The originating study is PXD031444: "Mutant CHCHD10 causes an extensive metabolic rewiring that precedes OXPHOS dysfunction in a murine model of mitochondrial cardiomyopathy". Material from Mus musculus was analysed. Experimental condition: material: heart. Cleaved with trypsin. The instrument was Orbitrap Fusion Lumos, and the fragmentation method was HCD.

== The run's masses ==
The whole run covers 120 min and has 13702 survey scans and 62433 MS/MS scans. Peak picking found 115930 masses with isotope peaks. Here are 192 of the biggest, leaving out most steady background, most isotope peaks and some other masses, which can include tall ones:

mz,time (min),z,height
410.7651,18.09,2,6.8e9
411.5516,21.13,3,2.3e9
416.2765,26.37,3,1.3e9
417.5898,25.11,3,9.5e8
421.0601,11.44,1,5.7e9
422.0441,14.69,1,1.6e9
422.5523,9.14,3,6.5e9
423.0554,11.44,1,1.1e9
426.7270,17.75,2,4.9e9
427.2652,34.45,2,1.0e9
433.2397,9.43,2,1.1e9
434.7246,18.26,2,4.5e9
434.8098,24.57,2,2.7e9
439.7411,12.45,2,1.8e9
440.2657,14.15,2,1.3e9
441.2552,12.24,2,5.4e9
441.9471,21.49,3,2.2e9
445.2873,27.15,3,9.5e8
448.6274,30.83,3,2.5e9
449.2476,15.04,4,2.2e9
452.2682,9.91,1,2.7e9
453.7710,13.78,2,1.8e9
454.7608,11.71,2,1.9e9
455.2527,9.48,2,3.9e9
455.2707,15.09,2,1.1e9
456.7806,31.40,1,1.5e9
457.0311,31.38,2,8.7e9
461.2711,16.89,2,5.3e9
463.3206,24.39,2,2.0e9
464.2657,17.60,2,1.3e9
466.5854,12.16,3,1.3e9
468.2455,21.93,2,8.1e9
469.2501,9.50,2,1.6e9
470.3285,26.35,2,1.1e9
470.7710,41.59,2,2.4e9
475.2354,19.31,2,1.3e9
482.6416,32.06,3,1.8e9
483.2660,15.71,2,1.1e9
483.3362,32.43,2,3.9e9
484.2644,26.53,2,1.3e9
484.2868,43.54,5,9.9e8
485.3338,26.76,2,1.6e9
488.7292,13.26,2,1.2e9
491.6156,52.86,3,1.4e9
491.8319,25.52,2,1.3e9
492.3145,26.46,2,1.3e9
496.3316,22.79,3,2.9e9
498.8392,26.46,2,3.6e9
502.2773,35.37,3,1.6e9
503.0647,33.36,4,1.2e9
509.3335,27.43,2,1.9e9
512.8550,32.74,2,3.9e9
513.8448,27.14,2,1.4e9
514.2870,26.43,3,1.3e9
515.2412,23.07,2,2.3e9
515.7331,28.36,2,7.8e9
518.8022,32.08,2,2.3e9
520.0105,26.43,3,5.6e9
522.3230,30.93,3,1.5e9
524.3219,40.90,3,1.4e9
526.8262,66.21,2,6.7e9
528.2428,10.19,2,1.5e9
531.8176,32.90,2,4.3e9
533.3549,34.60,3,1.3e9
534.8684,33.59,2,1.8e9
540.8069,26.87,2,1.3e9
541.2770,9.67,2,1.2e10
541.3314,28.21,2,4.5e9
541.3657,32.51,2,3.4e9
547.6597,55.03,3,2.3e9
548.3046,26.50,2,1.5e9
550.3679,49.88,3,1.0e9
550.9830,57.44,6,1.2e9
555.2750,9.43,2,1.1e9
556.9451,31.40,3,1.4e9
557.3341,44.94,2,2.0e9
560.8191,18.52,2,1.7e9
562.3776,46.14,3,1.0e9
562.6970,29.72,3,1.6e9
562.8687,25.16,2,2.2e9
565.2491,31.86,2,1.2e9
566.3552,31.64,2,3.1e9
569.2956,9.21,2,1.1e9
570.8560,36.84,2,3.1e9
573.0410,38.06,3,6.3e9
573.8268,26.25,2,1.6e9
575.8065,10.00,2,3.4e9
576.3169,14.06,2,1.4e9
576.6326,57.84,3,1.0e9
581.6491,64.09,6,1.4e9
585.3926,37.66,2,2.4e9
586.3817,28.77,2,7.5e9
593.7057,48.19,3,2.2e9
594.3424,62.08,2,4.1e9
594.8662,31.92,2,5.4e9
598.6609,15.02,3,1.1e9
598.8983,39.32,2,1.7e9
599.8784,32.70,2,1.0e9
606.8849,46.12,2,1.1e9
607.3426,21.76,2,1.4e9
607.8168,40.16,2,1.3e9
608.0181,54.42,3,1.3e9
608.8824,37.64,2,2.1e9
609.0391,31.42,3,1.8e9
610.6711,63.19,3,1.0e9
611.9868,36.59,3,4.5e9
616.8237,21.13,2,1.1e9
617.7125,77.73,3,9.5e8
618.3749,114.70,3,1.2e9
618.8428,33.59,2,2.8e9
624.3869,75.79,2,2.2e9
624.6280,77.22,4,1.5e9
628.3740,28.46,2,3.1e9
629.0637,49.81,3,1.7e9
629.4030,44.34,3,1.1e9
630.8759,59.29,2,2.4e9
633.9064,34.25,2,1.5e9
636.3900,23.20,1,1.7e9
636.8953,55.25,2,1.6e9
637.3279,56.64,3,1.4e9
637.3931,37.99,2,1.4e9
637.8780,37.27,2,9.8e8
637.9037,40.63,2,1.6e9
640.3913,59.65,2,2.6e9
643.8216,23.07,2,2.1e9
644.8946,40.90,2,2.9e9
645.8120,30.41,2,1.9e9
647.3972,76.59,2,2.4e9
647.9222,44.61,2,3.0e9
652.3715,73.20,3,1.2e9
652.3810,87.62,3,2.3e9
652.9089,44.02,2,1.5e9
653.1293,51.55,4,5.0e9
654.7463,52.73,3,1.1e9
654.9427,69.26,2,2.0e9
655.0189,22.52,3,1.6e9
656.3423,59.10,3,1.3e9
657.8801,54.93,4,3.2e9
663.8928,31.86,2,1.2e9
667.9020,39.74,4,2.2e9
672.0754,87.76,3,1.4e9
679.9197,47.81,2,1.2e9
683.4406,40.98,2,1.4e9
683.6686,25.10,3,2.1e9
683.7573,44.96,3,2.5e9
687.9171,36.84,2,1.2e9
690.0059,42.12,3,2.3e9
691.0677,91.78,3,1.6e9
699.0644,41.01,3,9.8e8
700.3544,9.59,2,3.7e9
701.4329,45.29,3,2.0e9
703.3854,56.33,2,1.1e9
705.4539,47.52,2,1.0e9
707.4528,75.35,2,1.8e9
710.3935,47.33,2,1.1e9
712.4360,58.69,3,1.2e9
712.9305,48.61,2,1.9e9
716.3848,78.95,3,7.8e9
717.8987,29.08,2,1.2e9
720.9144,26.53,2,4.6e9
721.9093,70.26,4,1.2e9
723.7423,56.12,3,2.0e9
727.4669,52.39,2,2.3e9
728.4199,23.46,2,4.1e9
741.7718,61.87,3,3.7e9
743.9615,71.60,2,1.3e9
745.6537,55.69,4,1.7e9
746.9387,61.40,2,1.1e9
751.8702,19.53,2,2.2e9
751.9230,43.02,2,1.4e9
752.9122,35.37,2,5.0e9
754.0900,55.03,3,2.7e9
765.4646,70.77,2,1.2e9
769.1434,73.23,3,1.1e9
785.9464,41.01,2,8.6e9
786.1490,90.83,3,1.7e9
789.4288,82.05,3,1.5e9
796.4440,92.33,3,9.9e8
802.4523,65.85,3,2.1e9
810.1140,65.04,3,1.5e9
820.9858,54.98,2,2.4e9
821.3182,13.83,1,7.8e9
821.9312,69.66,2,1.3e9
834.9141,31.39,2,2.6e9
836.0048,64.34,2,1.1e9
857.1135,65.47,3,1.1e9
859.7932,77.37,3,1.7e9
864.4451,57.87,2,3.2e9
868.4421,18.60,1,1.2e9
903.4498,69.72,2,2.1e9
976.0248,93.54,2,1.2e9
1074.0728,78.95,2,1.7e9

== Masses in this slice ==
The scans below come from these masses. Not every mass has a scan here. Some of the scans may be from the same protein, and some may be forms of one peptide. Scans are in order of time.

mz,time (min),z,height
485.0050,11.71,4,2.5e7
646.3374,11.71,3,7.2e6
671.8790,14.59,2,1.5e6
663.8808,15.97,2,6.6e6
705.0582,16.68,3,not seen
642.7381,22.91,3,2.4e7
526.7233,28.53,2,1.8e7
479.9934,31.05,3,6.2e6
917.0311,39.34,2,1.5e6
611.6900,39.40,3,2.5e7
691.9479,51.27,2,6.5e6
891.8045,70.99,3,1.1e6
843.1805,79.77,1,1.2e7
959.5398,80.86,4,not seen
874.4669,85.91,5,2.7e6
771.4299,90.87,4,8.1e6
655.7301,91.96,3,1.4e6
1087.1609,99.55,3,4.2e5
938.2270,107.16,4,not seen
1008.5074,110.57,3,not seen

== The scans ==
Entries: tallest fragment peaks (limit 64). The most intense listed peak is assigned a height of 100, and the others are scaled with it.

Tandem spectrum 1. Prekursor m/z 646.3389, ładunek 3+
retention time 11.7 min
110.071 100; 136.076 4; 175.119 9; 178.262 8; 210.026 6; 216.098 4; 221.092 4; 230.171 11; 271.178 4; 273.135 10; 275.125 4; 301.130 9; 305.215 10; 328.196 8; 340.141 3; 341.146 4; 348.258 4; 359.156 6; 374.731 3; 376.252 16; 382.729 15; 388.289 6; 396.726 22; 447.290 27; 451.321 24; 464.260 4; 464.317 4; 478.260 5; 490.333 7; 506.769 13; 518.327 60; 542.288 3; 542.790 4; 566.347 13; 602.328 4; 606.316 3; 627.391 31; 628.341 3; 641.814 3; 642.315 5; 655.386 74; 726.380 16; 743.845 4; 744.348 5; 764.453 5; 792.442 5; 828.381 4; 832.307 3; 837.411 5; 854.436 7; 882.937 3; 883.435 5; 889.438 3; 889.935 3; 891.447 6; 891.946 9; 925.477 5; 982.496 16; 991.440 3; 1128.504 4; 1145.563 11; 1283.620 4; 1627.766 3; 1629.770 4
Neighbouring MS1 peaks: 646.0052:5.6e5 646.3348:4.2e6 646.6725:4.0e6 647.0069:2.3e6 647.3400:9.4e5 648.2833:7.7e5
Top hit: [TMTpro]-AAAHHYGAQC[Carbamidomethyl]DK[TMTpro]
Posterior probability: 99%
Other contenders: none found
Fragment ions: 451.321: y1, 566.347: y2, 726.380: y3, 854.436: y4, 925.477: y5, 982.496: y6, 1145.563: y7, 641.814: y8^2+, 376.252: b1, 447.290: b2, 518.327: b3, 655.386: b4, 328.196: b4^2+, 792.442: b5, 396.726: b5^2+, 478.260: b6^2+, 506.769: b7^2+, 542.288: b8^2+, 606.316: b9^2+, 743.845: b11^2+, 837.411: y4-NH3, 348.258: a1, 490.333: a3, 627.391: a4, 764.453: a5, 221.092: int. YG, 273.135: int. HY-CO, 275.125: int. HH, 301.130: int. HY, 110.071: imm. H, 136.076: imm. Y, 305.215: tag ion, 542.790: b8^2+ isotope, 642.315: y8^2+ isotope, 744.348: b11^2+ isotope

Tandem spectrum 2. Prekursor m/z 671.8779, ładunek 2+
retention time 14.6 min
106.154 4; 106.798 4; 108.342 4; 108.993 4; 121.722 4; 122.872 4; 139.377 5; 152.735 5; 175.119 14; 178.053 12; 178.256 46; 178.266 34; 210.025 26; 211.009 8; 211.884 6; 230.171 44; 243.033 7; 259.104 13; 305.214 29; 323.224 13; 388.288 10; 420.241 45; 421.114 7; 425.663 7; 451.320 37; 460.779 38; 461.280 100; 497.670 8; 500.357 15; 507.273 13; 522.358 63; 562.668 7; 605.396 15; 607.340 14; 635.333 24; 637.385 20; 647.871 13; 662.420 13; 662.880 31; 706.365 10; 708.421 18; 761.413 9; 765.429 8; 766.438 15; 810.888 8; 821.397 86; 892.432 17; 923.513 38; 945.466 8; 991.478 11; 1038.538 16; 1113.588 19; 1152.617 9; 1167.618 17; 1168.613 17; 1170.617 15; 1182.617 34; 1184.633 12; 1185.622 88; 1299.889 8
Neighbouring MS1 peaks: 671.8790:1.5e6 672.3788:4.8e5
Top hit: [TMTpro]-DSQADAK[TMTpro]
Posterior probability: 99%
Other contenders: none found
Fragment ions: 451.320: y1, 522.358: y2, 637.385: y3, 708.421: y4, 923.513: y6, 420.241: b1, 507.273: b2, 635.333: b3, 706.365: b4, 821.397: b5, 892.432: b6, 607.340: a3, 305.214: tag ion

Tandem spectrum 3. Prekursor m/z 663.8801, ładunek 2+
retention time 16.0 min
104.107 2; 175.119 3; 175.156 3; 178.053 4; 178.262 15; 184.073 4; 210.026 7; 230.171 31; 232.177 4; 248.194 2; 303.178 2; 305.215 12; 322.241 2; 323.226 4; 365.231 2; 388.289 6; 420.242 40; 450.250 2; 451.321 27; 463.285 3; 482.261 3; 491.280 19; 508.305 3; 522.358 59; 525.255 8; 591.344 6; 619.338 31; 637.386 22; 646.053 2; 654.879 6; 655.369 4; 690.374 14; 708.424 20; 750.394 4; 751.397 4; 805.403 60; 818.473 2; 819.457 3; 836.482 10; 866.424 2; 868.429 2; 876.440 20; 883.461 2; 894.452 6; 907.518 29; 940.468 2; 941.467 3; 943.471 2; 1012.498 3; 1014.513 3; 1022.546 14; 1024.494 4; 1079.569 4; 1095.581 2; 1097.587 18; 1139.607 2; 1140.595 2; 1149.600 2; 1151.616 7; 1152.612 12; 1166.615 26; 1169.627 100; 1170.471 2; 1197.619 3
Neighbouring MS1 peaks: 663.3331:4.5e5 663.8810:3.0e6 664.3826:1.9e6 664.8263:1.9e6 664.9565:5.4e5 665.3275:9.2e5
Top hit: [TMTpro]-DAQADAK[TMTpro]
Posterior probability: 99%
Other contenders: none found
Fragment ions: 451.321: y1, 522.358: y2, 637.386: y3, 708.424: y4, 836.482: y5, 907.518: y6, 420.242: b1, 491.280: b2, 619.338: b3, 690.374: b4, 805.403: b5, 876.440: b6, 818.473: y5-H2O, 819.457: y5-NH3, 463.285: a2, 591.344: a3, 654.879: p-H2O^2+, 655.369: p-NH3^2+, 305.215: tag ion

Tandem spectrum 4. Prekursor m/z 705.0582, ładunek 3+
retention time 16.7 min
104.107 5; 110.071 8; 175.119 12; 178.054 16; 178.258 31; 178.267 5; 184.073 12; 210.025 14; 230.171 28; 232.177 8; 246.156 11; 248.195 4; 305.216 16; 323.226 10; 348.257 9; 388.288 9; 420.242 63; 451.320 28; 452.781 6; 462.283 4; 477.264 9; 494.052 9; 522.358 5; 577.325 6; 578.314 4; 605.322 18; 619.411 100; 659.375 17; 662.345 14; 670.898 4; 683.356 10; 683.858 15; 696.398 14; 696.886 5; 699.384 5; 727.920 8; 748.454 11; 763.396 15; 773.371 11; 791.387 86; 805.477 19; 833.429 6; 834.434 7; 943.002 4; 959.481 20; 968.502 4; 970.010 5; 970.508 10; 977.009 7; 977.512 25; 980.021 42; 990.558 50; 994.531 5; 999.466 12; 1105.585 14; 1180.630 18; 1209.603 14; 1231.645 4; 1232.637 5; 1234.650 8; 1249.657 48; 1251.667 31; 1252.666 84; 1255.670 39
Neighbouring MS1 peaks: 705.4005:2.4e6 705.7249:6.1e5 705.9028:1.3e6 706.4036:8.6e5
Top hit: VK[TMTpro]TDRPLPENPYHSR
Posterior probability: 99%
Other contenders: none found
Fragment ions: 175.119: y1, 773.371: y6, 999.466: y8, 1209.603: y10, 683.356: y11^2+, 791.387: y13^2+, 748.454: b4, 452.781: b5^2+, 670.898: b9^2+, 727.920: b10^2+, 699.384: p-NH3^3+, 110.071: imm. H, 305.216: tag ion, 683.858: y11^2+ isotope

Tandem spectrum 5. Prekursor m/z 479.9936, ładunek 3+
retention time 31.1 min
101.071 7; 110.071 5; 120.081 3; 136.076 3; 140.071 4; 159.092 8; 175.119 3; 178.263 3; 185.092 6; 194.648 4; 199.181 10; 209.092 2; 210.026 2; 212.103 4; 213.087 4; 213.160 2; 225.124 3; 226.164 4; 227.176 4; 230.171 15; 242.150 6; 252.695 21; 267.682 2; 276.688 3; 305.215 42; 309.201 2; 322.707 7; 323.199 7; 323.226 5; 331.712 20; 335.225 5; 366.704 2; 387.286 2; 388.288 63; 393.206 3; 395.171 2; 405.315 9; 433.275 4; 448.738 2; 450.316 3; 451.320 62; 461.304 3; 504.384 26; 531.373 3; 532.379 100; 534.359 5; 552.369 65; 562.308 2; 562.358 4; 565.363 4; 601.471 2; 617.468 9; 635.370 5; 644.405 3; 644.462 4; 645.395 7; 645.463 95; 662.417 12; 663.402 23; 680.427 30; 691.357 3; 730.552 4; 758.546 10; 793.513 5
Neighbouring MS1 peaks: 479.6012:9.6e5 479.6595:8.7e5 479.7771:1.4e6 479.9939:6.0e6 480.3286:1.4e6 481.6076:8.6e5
Top hit: K[TMTpro]VLIQTK[TMTpro]
Posterior probability: 75%
Other contenders: none found
Fragment ions: 451.320: y1, 226.164: y1^2+, 552.369: y2, 276.688: y2^2+, 680.427: y3, 793.513: y4, 532.379: b2, 645.463: b3, 758.546: b4, 534.359: y2-H2O, 267.682: y2-H2O^2+, 662.417: y3-H2O, 663.402: y3-NH3, 331.712: y3-H2O^2+, 405.315: a1, 504.384: a2, 617.468: a3, 730.552: a4, 199.181: int. LI-CO, 213.160: int. VL, 227.176: int. LI, 242.150: int. IQ, 101.071: imm. Q, 305.215: tag ion

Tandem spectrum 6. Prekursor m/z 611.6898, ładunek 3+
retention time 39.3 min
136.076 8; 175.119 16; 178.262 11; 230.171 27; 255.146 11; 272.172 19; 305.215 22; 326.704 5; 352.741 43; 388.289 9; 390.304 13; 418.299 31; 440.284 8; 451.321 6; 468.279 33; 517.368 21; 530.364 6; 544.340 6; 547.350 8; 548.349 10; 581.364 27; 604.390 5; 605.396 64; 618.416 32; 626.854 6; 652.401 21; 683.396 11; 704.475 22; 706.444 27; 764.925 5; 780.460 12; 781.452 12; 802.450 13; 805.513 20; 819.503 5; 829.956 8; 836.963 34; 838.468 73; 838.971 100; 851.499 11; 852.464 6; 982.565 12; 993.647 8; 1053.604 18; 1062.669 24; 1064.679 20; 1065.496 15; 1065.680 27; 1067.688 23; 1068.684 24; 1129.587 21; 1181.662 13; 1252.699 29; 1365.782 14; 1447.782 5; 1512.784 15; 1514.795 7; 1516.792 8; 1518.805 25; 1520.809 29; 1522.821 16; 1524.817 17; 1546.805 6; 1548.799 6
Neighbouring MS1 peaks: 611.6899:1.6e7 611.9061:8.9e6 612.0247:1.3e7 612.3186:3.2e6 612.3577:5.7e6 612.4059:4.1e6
Top hit: [TMTpro]-YIAQAYDK[TMTpro]PR
Posterior probability: 99%
Other contenders: none found
Fragment ions: 175.119: y1, 272.172: y2, 704.475: y3, 352.741: y3^2+, 819.503: y4, 982.565: y5, 1053.604: y6, 1181.662: y7, 1252.699: y8, 626.854: y8^2+, 1365.782: y9, 683.396: y9^2+, 468.279: b1, 581.364: b2, 652.401: b3, 780.460: b4, 851.499: b5, 1129.587: b7, 781.452: b8^2+, 255.146: y2-NH3, 440.284: a1, 136.076: imm. Y, 305.215: tag ion

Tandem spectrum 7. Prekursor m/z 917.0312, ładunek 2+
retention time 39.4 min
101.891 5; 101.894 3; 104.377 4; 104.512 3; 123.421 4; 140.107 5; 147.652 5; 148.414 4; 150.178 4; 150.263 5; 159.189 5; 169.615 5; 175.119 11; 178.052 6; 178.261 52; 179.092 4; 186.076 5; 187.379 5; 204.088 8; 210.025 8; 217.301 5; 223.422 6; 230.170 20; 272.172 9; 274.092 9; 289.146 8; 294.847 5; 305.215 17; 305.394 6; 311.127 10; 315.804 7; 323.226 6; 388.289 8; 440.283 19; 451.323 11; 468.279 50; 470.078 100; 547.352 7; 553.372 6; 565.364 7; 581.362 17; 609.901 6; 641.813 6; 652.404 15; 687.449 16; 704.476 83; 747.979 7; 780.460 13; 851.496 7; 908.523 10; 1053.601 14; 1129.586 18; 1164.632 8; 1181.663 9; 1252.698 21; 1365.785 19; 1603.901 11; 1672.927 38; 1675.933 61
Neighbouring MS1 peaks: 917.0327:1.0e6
The same neutral mass as scan 6, at another charge and at about the same time. Shared peaks include scan 6's b7, y1, y2, y3, y6, y7, y8 and y9.
Top hit: [TMTpro]-YIAQAYDK[TMTpro]PR
Posterior probability: 99%
Other contenders: none found
Fragment ions: 175.119: y1, 272.172: y2, 704.476: y3, 1053.601: y6, 1181.663: y7, 1252.698: y8, 1365.785: y9, 468.279: b1, 581.362: b2, 652.404: b3, 780.460: b4, 851.496: b5, 1129.586: b7, 687.449: y3-NH3, 1164.632: y7-NH3, 440.283: a1, 553.372: a2, 908.523: p-NH3^2+, 305.215: tag ion

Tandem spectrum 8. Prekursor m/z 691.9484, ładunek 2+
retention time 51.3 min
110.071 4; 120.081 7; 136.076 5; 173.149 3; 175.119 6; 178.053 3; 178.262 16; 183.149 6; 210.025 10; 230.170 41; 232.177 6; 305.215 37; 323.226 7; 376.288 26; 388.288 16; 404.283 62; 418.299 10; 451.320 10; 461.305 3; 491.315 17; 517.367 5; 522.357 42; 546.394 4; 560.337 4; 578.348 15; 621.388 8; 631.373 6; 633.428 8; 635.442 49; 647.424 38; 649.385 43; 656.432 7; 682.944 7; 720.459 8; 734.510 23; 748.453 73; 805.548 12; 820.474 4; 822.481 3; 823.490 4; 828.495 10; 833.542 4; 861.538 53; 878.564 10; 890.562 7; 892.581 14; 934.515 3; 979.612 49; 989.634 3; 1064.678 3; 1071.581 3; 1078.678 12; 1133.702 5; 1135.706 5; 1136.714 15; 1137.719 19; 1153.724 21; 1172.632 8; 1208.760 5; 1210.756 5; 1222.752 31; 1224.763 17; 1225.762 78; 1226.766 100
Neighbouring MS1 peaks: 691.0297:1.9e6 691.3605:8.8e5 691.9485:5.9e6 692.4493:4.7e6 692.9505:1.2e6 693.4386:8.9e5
Top hit: [TMTpro]-VSSAVLK[TMTpro]A
Posterior probability: 99%
Other contenders: none found
Fragment ions: 522.357: y2, 635.442: y3, 734.510: y4, 805.548: y5, 892.581: y6, 979.612: y7, 404.283: b1, 491.315: b2, 578.348: b3, 649.385: b4, 748.453: b5, 861.538: b6, 647.424: b7^2+, 560.337: b3-H2O, 631.373: b4-H2O, 376.288: a1, 621.388: a4, 720.459: a5, 833.542: a6, 682.944: p-H2O^2+, 546.394: int. LK[TMTpro], 305.215: tag ion

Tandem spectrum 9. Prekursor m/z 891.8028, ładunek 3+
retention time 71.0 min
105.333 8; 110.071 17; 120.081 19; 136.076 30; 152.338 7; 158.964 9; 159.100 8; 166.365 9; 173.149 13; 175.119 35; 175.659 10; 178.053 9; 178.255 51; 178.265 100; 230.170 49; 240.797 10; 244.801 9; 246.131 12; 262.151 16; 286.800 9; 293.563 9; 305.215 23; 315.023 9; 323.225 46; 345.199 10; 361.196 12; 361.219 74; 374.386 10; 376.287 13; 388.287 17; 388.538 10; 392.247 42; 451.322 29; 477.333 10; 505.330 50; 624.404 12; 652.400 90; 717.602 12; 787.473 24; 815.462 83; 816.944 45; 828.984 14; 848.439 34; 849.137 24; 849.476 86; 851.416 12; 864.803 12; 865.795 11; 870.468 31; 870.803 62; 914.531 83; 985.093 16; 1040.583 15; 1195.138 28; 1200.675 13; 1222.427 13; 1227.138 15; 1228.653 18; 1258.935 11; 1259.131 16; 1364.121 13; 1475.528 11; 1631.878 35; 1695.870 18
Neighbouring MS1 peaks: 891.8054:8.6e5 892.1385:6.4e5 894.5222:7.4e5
Top hit: [TMTpro]-SIFYVPEM[Oxidation]K[TMTpro]PSM[Oxidation]FDVSR
Posterior probability: 99%
Other contenders: none found
Fragment ions: 175.119: y1, 262.151: y2, 361.219: y3, 392.247: b1, 505.330: b2, 652.400: b3, 815.462: b4, 914.531: b5, 1695.870: y12-CH4SO, 477.333: a2, 624.404: a3, 787.473: a4, 870.468: p-CH4SO^3+, 120.081: imm. F, 136.076: imm. Y, 305.215: tag ion, 870.803: p-CH4SO^3+ isotope

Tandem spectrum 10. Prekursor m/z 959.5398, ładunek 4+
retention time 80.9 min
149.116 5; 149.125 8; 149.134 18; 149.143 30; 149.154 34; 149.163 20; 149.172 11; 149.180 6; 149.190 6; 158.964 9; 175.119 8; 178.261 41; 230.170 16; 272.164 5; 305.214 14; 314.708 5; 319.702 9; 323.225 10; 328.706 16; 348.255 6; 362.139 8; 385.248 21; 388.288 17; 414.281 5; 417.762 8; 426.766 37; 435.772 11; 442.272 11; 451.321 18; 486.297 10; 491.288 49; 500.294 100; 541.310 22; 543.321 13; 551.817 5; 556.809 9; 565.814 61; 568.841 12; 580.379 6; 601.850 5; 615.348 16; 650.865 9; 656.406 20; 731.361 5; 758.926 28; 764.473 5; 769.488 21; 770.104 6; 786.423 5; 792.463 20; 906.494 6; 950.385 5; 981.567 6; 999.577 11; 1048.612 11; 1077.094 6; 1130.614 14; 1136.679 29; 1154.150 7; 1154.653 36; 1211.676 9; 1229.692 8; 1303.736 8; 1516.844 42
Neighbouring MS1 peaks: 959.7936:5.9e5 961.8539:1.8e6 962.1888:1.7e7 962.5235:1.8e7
Top hit: [TMTpro]-HTLITEMVALNPDFK[TMTpro]PPADYK[TMTpro]PPATR
Posterior probability: 99%
Other contenders: none found
Fragment ions: 175.119: y1, 541.310: y5, 1136.679: y7, 568.841: y7^2+, 1516.844: y11, 758.926: y11^2+, 1048.612: y13^2+, 1154.653: y15^2+, 770.104: y15^3+, 1211.676: y16^2+, 1303.736: y18^2+, 442.272: b1, 543.321: b2, 272.164: b2^2+, 656.406: b3, 328.706: b3^2+, 769.488: b4, 385.248: b4^2+, 435.772: b5^2+, 999.577: b6, 500.294: b6^2+, 1130.614: b7, 565.814: b7^2+, 1229.692: b8, 615.348: b8^2+, 650.865: b9^2+, 319.702: b3-H2O^2+, 426.766: b5-H2O^2+, 981.567: b6-H2O, 491.288: b6-H2O^2+, 556.809: b7-H2O^2+, 414.281: a1, 362.139: int. TEM, 580.379: int. FK[TMTpro], 792.463: int. PDFK[TMTpro], 305.214: tag ion

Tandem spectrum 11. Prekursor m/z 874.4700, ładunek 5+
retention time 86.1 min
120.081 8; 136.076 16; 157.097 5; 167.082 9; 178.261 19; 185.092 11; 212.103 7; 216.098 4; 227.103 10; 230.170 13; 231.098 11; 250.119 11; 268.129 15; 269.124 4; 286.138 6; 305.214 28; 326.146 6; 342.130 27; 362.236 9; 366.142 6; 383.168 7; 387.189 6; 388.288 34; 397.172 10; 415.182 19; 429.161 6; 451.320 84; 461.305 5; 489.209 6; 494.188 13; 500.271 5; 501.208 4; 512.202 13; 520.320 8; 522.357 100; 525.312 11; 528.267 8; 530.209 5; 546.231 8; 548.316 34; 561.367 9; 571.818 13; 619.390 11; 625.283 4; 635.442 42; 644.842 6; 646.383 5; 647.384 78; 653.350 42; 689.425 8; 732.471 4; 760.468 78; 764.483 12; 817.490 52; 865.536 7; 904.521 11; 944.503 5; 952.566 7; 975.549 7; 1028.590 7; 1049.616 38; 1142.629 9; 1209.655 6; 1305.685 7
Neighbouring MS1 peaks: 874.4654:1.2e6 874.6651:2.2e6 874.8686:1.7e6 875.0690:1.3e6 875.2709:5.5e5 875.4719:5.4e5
Top hit: [TMTpro]-GWVLGPNNYYSFASQQQK[TMTpro]PEDSTIPSTELAK[TMTpro]
Posterior probability: 99%
Other contenders: none found
Fragment ions: 451.320: y1, 522.357: y2, 635.442: y3, 764.483: y4, 865.536: y5, 952.566: y6, 1049.616: y7, 525.312: y7^2+, 362.236: b1, 548.316: b2, 647.384: b3, 760.468: b4, 817.490: b5, 1028.590: b7, 1142.629: b8, 1305.685: b9, 520.320: a2, 619.390: a3, 732.471: a4, 157.097: int. PS-CO, 167.082: int. PS-H2O, 185.092: int. PS, 212.103: int. PN, 216.098: int. SQ, 227.103: int. PE, 231.098: int. TE, 268.129: int. PST-H2O, 269.124: int. GPN, 286.138: int. PST, 326.146: int. PNN, 342.130: int. PED, 383.168: int. GPNN, 415.182: int. PSTE, 429.161: int. PEDS, 489.209: int. PNNY, 528.267: int. PSTEL, 530.209: int. PEDST, 561.367: int. QK[TMTpro], 689.425: int. QQK[TMTpro], 120.081: imm. F, 136.076: imm. Y, 305.214: tag ion

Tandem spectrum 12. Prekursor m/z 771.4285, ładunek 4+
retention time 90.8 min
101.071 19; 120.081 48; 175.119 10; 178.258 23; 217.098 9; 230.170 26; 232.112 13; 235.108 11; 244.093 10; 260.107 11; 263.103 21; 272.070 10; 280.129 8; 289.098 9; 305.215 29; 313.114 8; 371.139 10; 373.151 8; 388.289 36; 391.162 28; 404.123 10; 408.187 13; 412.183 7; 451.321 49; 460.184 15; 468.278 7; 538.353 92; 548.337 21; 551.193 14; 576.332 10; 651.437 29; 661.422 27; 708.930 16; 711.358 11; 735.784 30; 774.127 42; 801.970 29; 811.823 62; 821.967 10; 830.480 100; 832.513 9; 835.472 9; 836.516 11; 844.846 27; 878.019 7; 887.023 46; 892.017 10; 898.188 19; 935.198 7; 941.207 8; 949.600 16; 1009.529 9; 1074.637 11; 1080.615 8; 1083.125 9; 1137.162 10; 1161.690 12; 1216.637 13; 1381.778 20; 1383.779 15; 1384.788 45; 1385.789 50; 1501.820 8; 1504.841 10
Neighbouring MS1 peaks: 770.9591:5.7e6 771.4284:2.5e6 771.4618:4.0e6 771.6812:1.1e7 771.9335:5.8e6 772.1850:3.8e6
Top hit: FDQC[Carbamidomethyl]VLDK[TMTpro]LGWVRPDLGQLSK[TMTpro]
Posterior probability: 99%
Other contenders: none found
Fragment ions: 451.321: y1, 538.353: y2, 651.437: y3, 836.516: y5, 949.600: y6, 1161.690: y8, 708.930: y10^2+, 801.970: y11^2+, 830.480: y12^2+, 887.023: y13^2+, 735.784: y14^3+, 774.127: y15^3+, 811.823: y16^3+, 844.846: y17^3+, 898.188: y18^3+, 263.103: b2, 391.162: b3, 551.193: b4, 1216.637: b18^2+, 821.967: y12-NH3^2+, 878.019: y13-H2O^2+, 373.151: b3-H2O, 235.108: a2, 232.112: int. C[Carbamidomethyl]V-CO, 244.093: int. DQ, 260.107: int. C[Carbamidomethyl]V, 289.098: int. QC[Carbamidomethyl], 404.123: int. DQC[Carbamidomethyl], 548.337: int. DK[TMTpro], 661.422: int. LDK[TMTpro], 101.071: imm. Q, 120.081: imm. F, 305.215: tag ion

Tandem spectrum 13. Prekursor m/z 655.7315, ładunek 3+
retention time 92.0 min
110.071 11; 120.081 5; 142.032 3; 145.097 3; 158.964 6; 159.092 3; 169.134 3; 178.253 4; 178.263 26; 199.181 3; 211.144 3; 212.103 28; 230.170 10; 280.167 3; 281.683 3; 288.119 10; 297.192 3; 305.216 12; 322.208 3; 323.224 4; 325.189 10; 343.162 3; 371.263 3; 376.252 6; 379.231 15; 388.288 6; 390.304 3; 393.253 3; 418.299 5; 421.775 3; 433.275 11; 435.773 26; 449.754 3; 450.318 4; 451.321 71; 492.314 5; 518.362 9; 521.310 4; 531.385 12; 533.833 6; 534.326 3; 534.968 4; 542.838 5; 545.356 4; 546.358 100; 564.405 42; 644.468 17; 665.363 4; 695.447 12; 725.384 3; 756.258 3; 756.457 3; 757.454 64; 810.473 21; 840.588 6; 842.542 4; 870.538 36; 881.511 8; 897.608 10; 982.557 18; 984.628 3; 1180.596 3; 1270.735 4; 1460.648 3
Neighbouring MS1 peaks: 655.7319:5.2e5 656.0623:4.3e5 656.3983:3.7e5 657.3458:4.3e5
Top hit: [TMTpro]-AGIPNLITADMIK[TMTpro]
Posterior probability: 99%
Other contenders: none found
Fragment ions: 451.321: y1, 564.405: y2, 695.447: y3, 810.473: y4, 881.511: y5, 982.557: y6, 376.252: b1, 433.275: b2, 546.358: b3, 757.454: b5, 870.538: b6, 1270.735: b10, 518.362: a3, 842.542: a6, 211.144: int. IP, 212.103: int. PN, 288.119: int. TAD, 325.189: int. IPN, 305.216: tag ion

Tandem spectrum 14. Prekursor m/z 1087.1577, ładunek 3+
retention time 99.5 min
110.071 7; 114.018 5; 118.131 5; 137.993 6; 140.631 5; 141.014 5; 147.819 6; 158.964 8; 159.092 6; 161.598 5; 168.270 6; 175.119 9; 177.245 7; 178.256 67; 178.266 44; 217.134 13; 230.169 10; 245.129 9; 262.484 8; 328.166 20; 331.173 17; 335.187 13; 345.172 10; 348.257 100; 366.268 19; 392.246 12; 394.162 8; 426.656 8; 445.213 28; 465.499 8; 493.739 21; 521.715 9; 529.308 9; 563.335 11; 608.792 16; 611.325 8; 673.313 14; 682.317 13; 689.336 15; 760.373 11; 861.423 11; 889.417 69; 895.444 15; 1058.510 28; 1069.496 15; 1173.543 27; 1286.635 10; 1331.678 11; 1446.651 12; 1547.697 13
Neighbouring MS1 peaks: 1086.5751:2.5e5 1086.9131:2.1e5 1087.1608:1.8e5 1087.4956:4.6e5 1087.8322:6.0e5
Top hit: [TMTpro]-SHC[Carbamidomethyl]AEPFTEYWTC[Carbamidomethyl]LDYSNMQLFR
Posterior probability: 99%
Other contenders: none found
Fragment ions: 175.119: y1, 161.598: y2^2+, 563.335: y4, 895.444: y7, 1058.510: y8, 1173.543: y9, 1446.651: y11, 1547.697: y12, 392.246: b1, 529.308: b2, 689.336: b3, 345.172: b3^2+, 760.373: b4, 889.417: b5, 445.213: b5^2+, 493.739: b6^2+, 682.317: b9^2+, 608.792: b8-H2O^2+, 673.313: b9-H2O^2+, 861.423: a5, 217.134: int. PF-CO, 245.129: int. PF, 394.162: int. TEY, 110.071: imm. H, 159.092: imm. W

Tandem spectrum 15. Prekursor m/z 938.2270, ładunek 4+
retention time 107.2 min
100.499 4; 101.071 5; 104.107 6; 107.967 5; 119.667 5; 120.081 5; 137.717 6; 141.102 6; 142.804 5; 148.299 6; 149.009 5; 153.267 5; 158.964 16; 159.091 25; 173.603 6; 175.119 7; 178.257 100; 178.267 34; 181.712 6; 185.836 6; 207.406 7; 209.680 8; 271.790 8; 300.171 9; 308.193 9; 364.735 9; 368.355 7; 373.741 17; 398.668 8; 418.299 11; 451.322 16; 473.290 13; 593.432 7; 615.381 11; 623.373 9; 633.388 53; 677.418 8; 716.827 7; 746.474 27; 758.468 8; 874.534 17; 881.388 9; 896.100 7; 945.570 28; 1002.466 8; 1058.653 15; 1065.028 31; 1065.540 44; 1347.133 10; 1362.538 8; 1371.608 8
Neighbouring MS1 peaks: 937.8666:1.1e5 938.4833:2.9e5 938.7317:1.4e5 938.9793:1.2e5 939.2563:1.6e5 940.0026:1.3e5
Top hit: [TMTpro]-INTLQAIWMMDPK[TMTpro]DISEFQHEEFYR
Posterior probability: 90%
Other contenders: none found
Fragment ions: 175.119: y1, 1371.608: y10, 1065.028: y14^2+, 418.299: b1, 633.388: b3, 746.474: b4, 874.534: b5, 945.570: b6, 1058.653: b7, 615.381: b3-H2O, 101.071: imm. Q, 120.081: imm. F, 159.091: imm. W

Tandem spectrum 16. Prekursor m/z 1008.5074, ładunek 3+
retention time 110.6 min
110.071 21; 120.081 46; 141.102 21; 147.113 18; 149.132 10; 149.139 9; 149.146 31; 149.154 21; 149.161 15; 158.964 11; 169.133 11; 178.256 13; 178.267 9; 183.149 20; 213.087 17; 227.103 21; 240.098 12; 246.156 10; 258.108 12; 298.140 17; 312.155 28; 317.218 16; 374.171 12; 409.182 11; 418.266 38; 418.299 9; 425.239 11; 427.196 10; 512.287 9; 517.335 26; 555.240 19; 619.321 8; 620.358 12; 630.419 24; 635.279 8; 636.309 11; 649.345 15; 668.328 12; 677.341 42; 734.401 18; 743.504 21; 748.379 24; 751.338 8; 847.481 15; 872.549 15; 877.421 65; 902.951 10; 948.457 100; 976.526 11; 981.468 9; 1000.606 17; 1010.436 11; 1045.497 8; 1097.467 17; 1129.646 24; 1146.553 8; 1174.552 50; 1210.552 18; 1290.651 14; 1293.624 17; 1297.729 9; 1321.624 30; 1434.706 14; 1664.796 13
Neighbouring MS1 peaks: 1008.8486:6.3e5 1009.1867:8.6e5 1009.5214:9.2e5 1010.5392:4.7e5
Top hit: [TMTpro]-ISN[Deamidated]GGLEEGQPVDLVLSC[Carbamidomethyl]VDNFEAR
Posterior probability: 95%
Other contenders: none found
Fragment ions: 246.156: y2, 636.309: y5, 751.338: y6, 1010.436: y8, 1097.467: y9, 1210.552: y10, 418.299: b1, 620.358: b3, 734.401: b5, 847.481: b6, 976.526: b7, 1290.651: b10, 120.081: imm. F

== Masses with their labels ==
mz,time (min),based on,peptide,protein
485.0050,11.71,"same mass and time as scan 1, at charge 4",[TMTpro]-AAAHHYGAQC[Carbamidomethyl]DK[TMTpro],Ndufa8
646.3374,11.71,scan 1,[TMTpro]-AAAHHYGAQC[Carbamidomethyl]DK[TMTpro],Ndufa8
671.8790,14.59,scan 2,[TMTpro]-DSQADAK[TMTpro],a variant or close relative of Kctd12
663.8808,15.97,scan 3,[TMTpro]-DAQADAK[TMTpro],Kctd12
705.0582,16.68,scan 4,VK[TMTpro]TDRPLPENPYHSR,Ndufa8
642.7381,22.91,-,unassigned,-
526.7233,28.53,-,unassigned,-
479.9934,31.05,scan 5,K[TMTpro]VLIQTK[TMTpro] (uncertain),"Trap1, if the peptide is right"
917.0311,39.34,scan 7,[TMTpro]-YIAQAYDK[TMTpro]PR,Trap1
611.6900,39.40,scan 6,[TMTpro]-YIAQAYDK[TMTpro]PR,Trap1
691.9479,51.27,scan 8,[TMTpro]-VSSAVLK[TMTpro]A,Ndufa8
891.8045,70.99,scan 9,[TMTpro]-SIFYVPEM[Oxidation]K[TMTpro]PSM[Oxidation]FDVSR,Trap1
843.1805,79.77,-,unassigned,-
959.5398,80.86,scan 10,[TMTpro]-HTLITEMVALNPDFK[TMTpro]PPADYK[TMTpro]PPATR,Sf1
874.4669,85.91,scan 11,[TMTpro]-GWVLGPNNYYSFASQQQK[TMTpro]PEDSTIPSTELAK[TMTpro],Psmd8
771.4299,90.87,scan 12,FDQC[Carbamidomethyl]VLDK[TMTpro]LGWVRPDLGQLSK[TMTpro],Ndufa8
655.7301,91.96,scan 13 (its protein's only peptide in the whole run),[TMTpro]-AGIPNLITADMIK[TMTpro],Mthfd2 (rests on one peptide)
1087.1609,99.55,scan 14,[TMTpro]-SHC[Carbamidomethyl]AEPFTEYWTC[Carbamidomethyl]LDYSNMQLFR,Ndufa8
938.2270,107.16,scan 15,[TMTpro]-INTLQAIWMMDPK[TMTpro]DISEFQHEEFYR,Trap1
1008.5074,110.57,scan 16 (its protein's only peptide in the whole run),[TMTpro]-ISN[Deamidated]GGLEEGQPVDLVLSC[Carbamidomethyl]VDNFEAR,Uba5 (rests on one peptide)

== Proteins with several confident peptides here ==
- Scans 1, 4, 8, 12 and 14: 5 peptides of NADH dehydrogenase [ubiquinone] 1 alpha subcomplex subunit 8 (Ndufa8, Q9DCJ5). These scans cover residues 20-38, 76-98, 107-127 and 131-145 of its 172 residues.
- Scans 2 and 3: 2 peptides of BTB/POZ domain-containing protein KCTD12 (Kctd12, Q6WVG3) or of its close relatives.
- Scans 6, 7, 9 and 15: 3 peptides of Heat shock protein 75 kDa, mitochondrial (Trap1, Q9CQN1). These scans cover residues 294-328 and 343-359 of its 706 residues. Scan 5 may belong here too.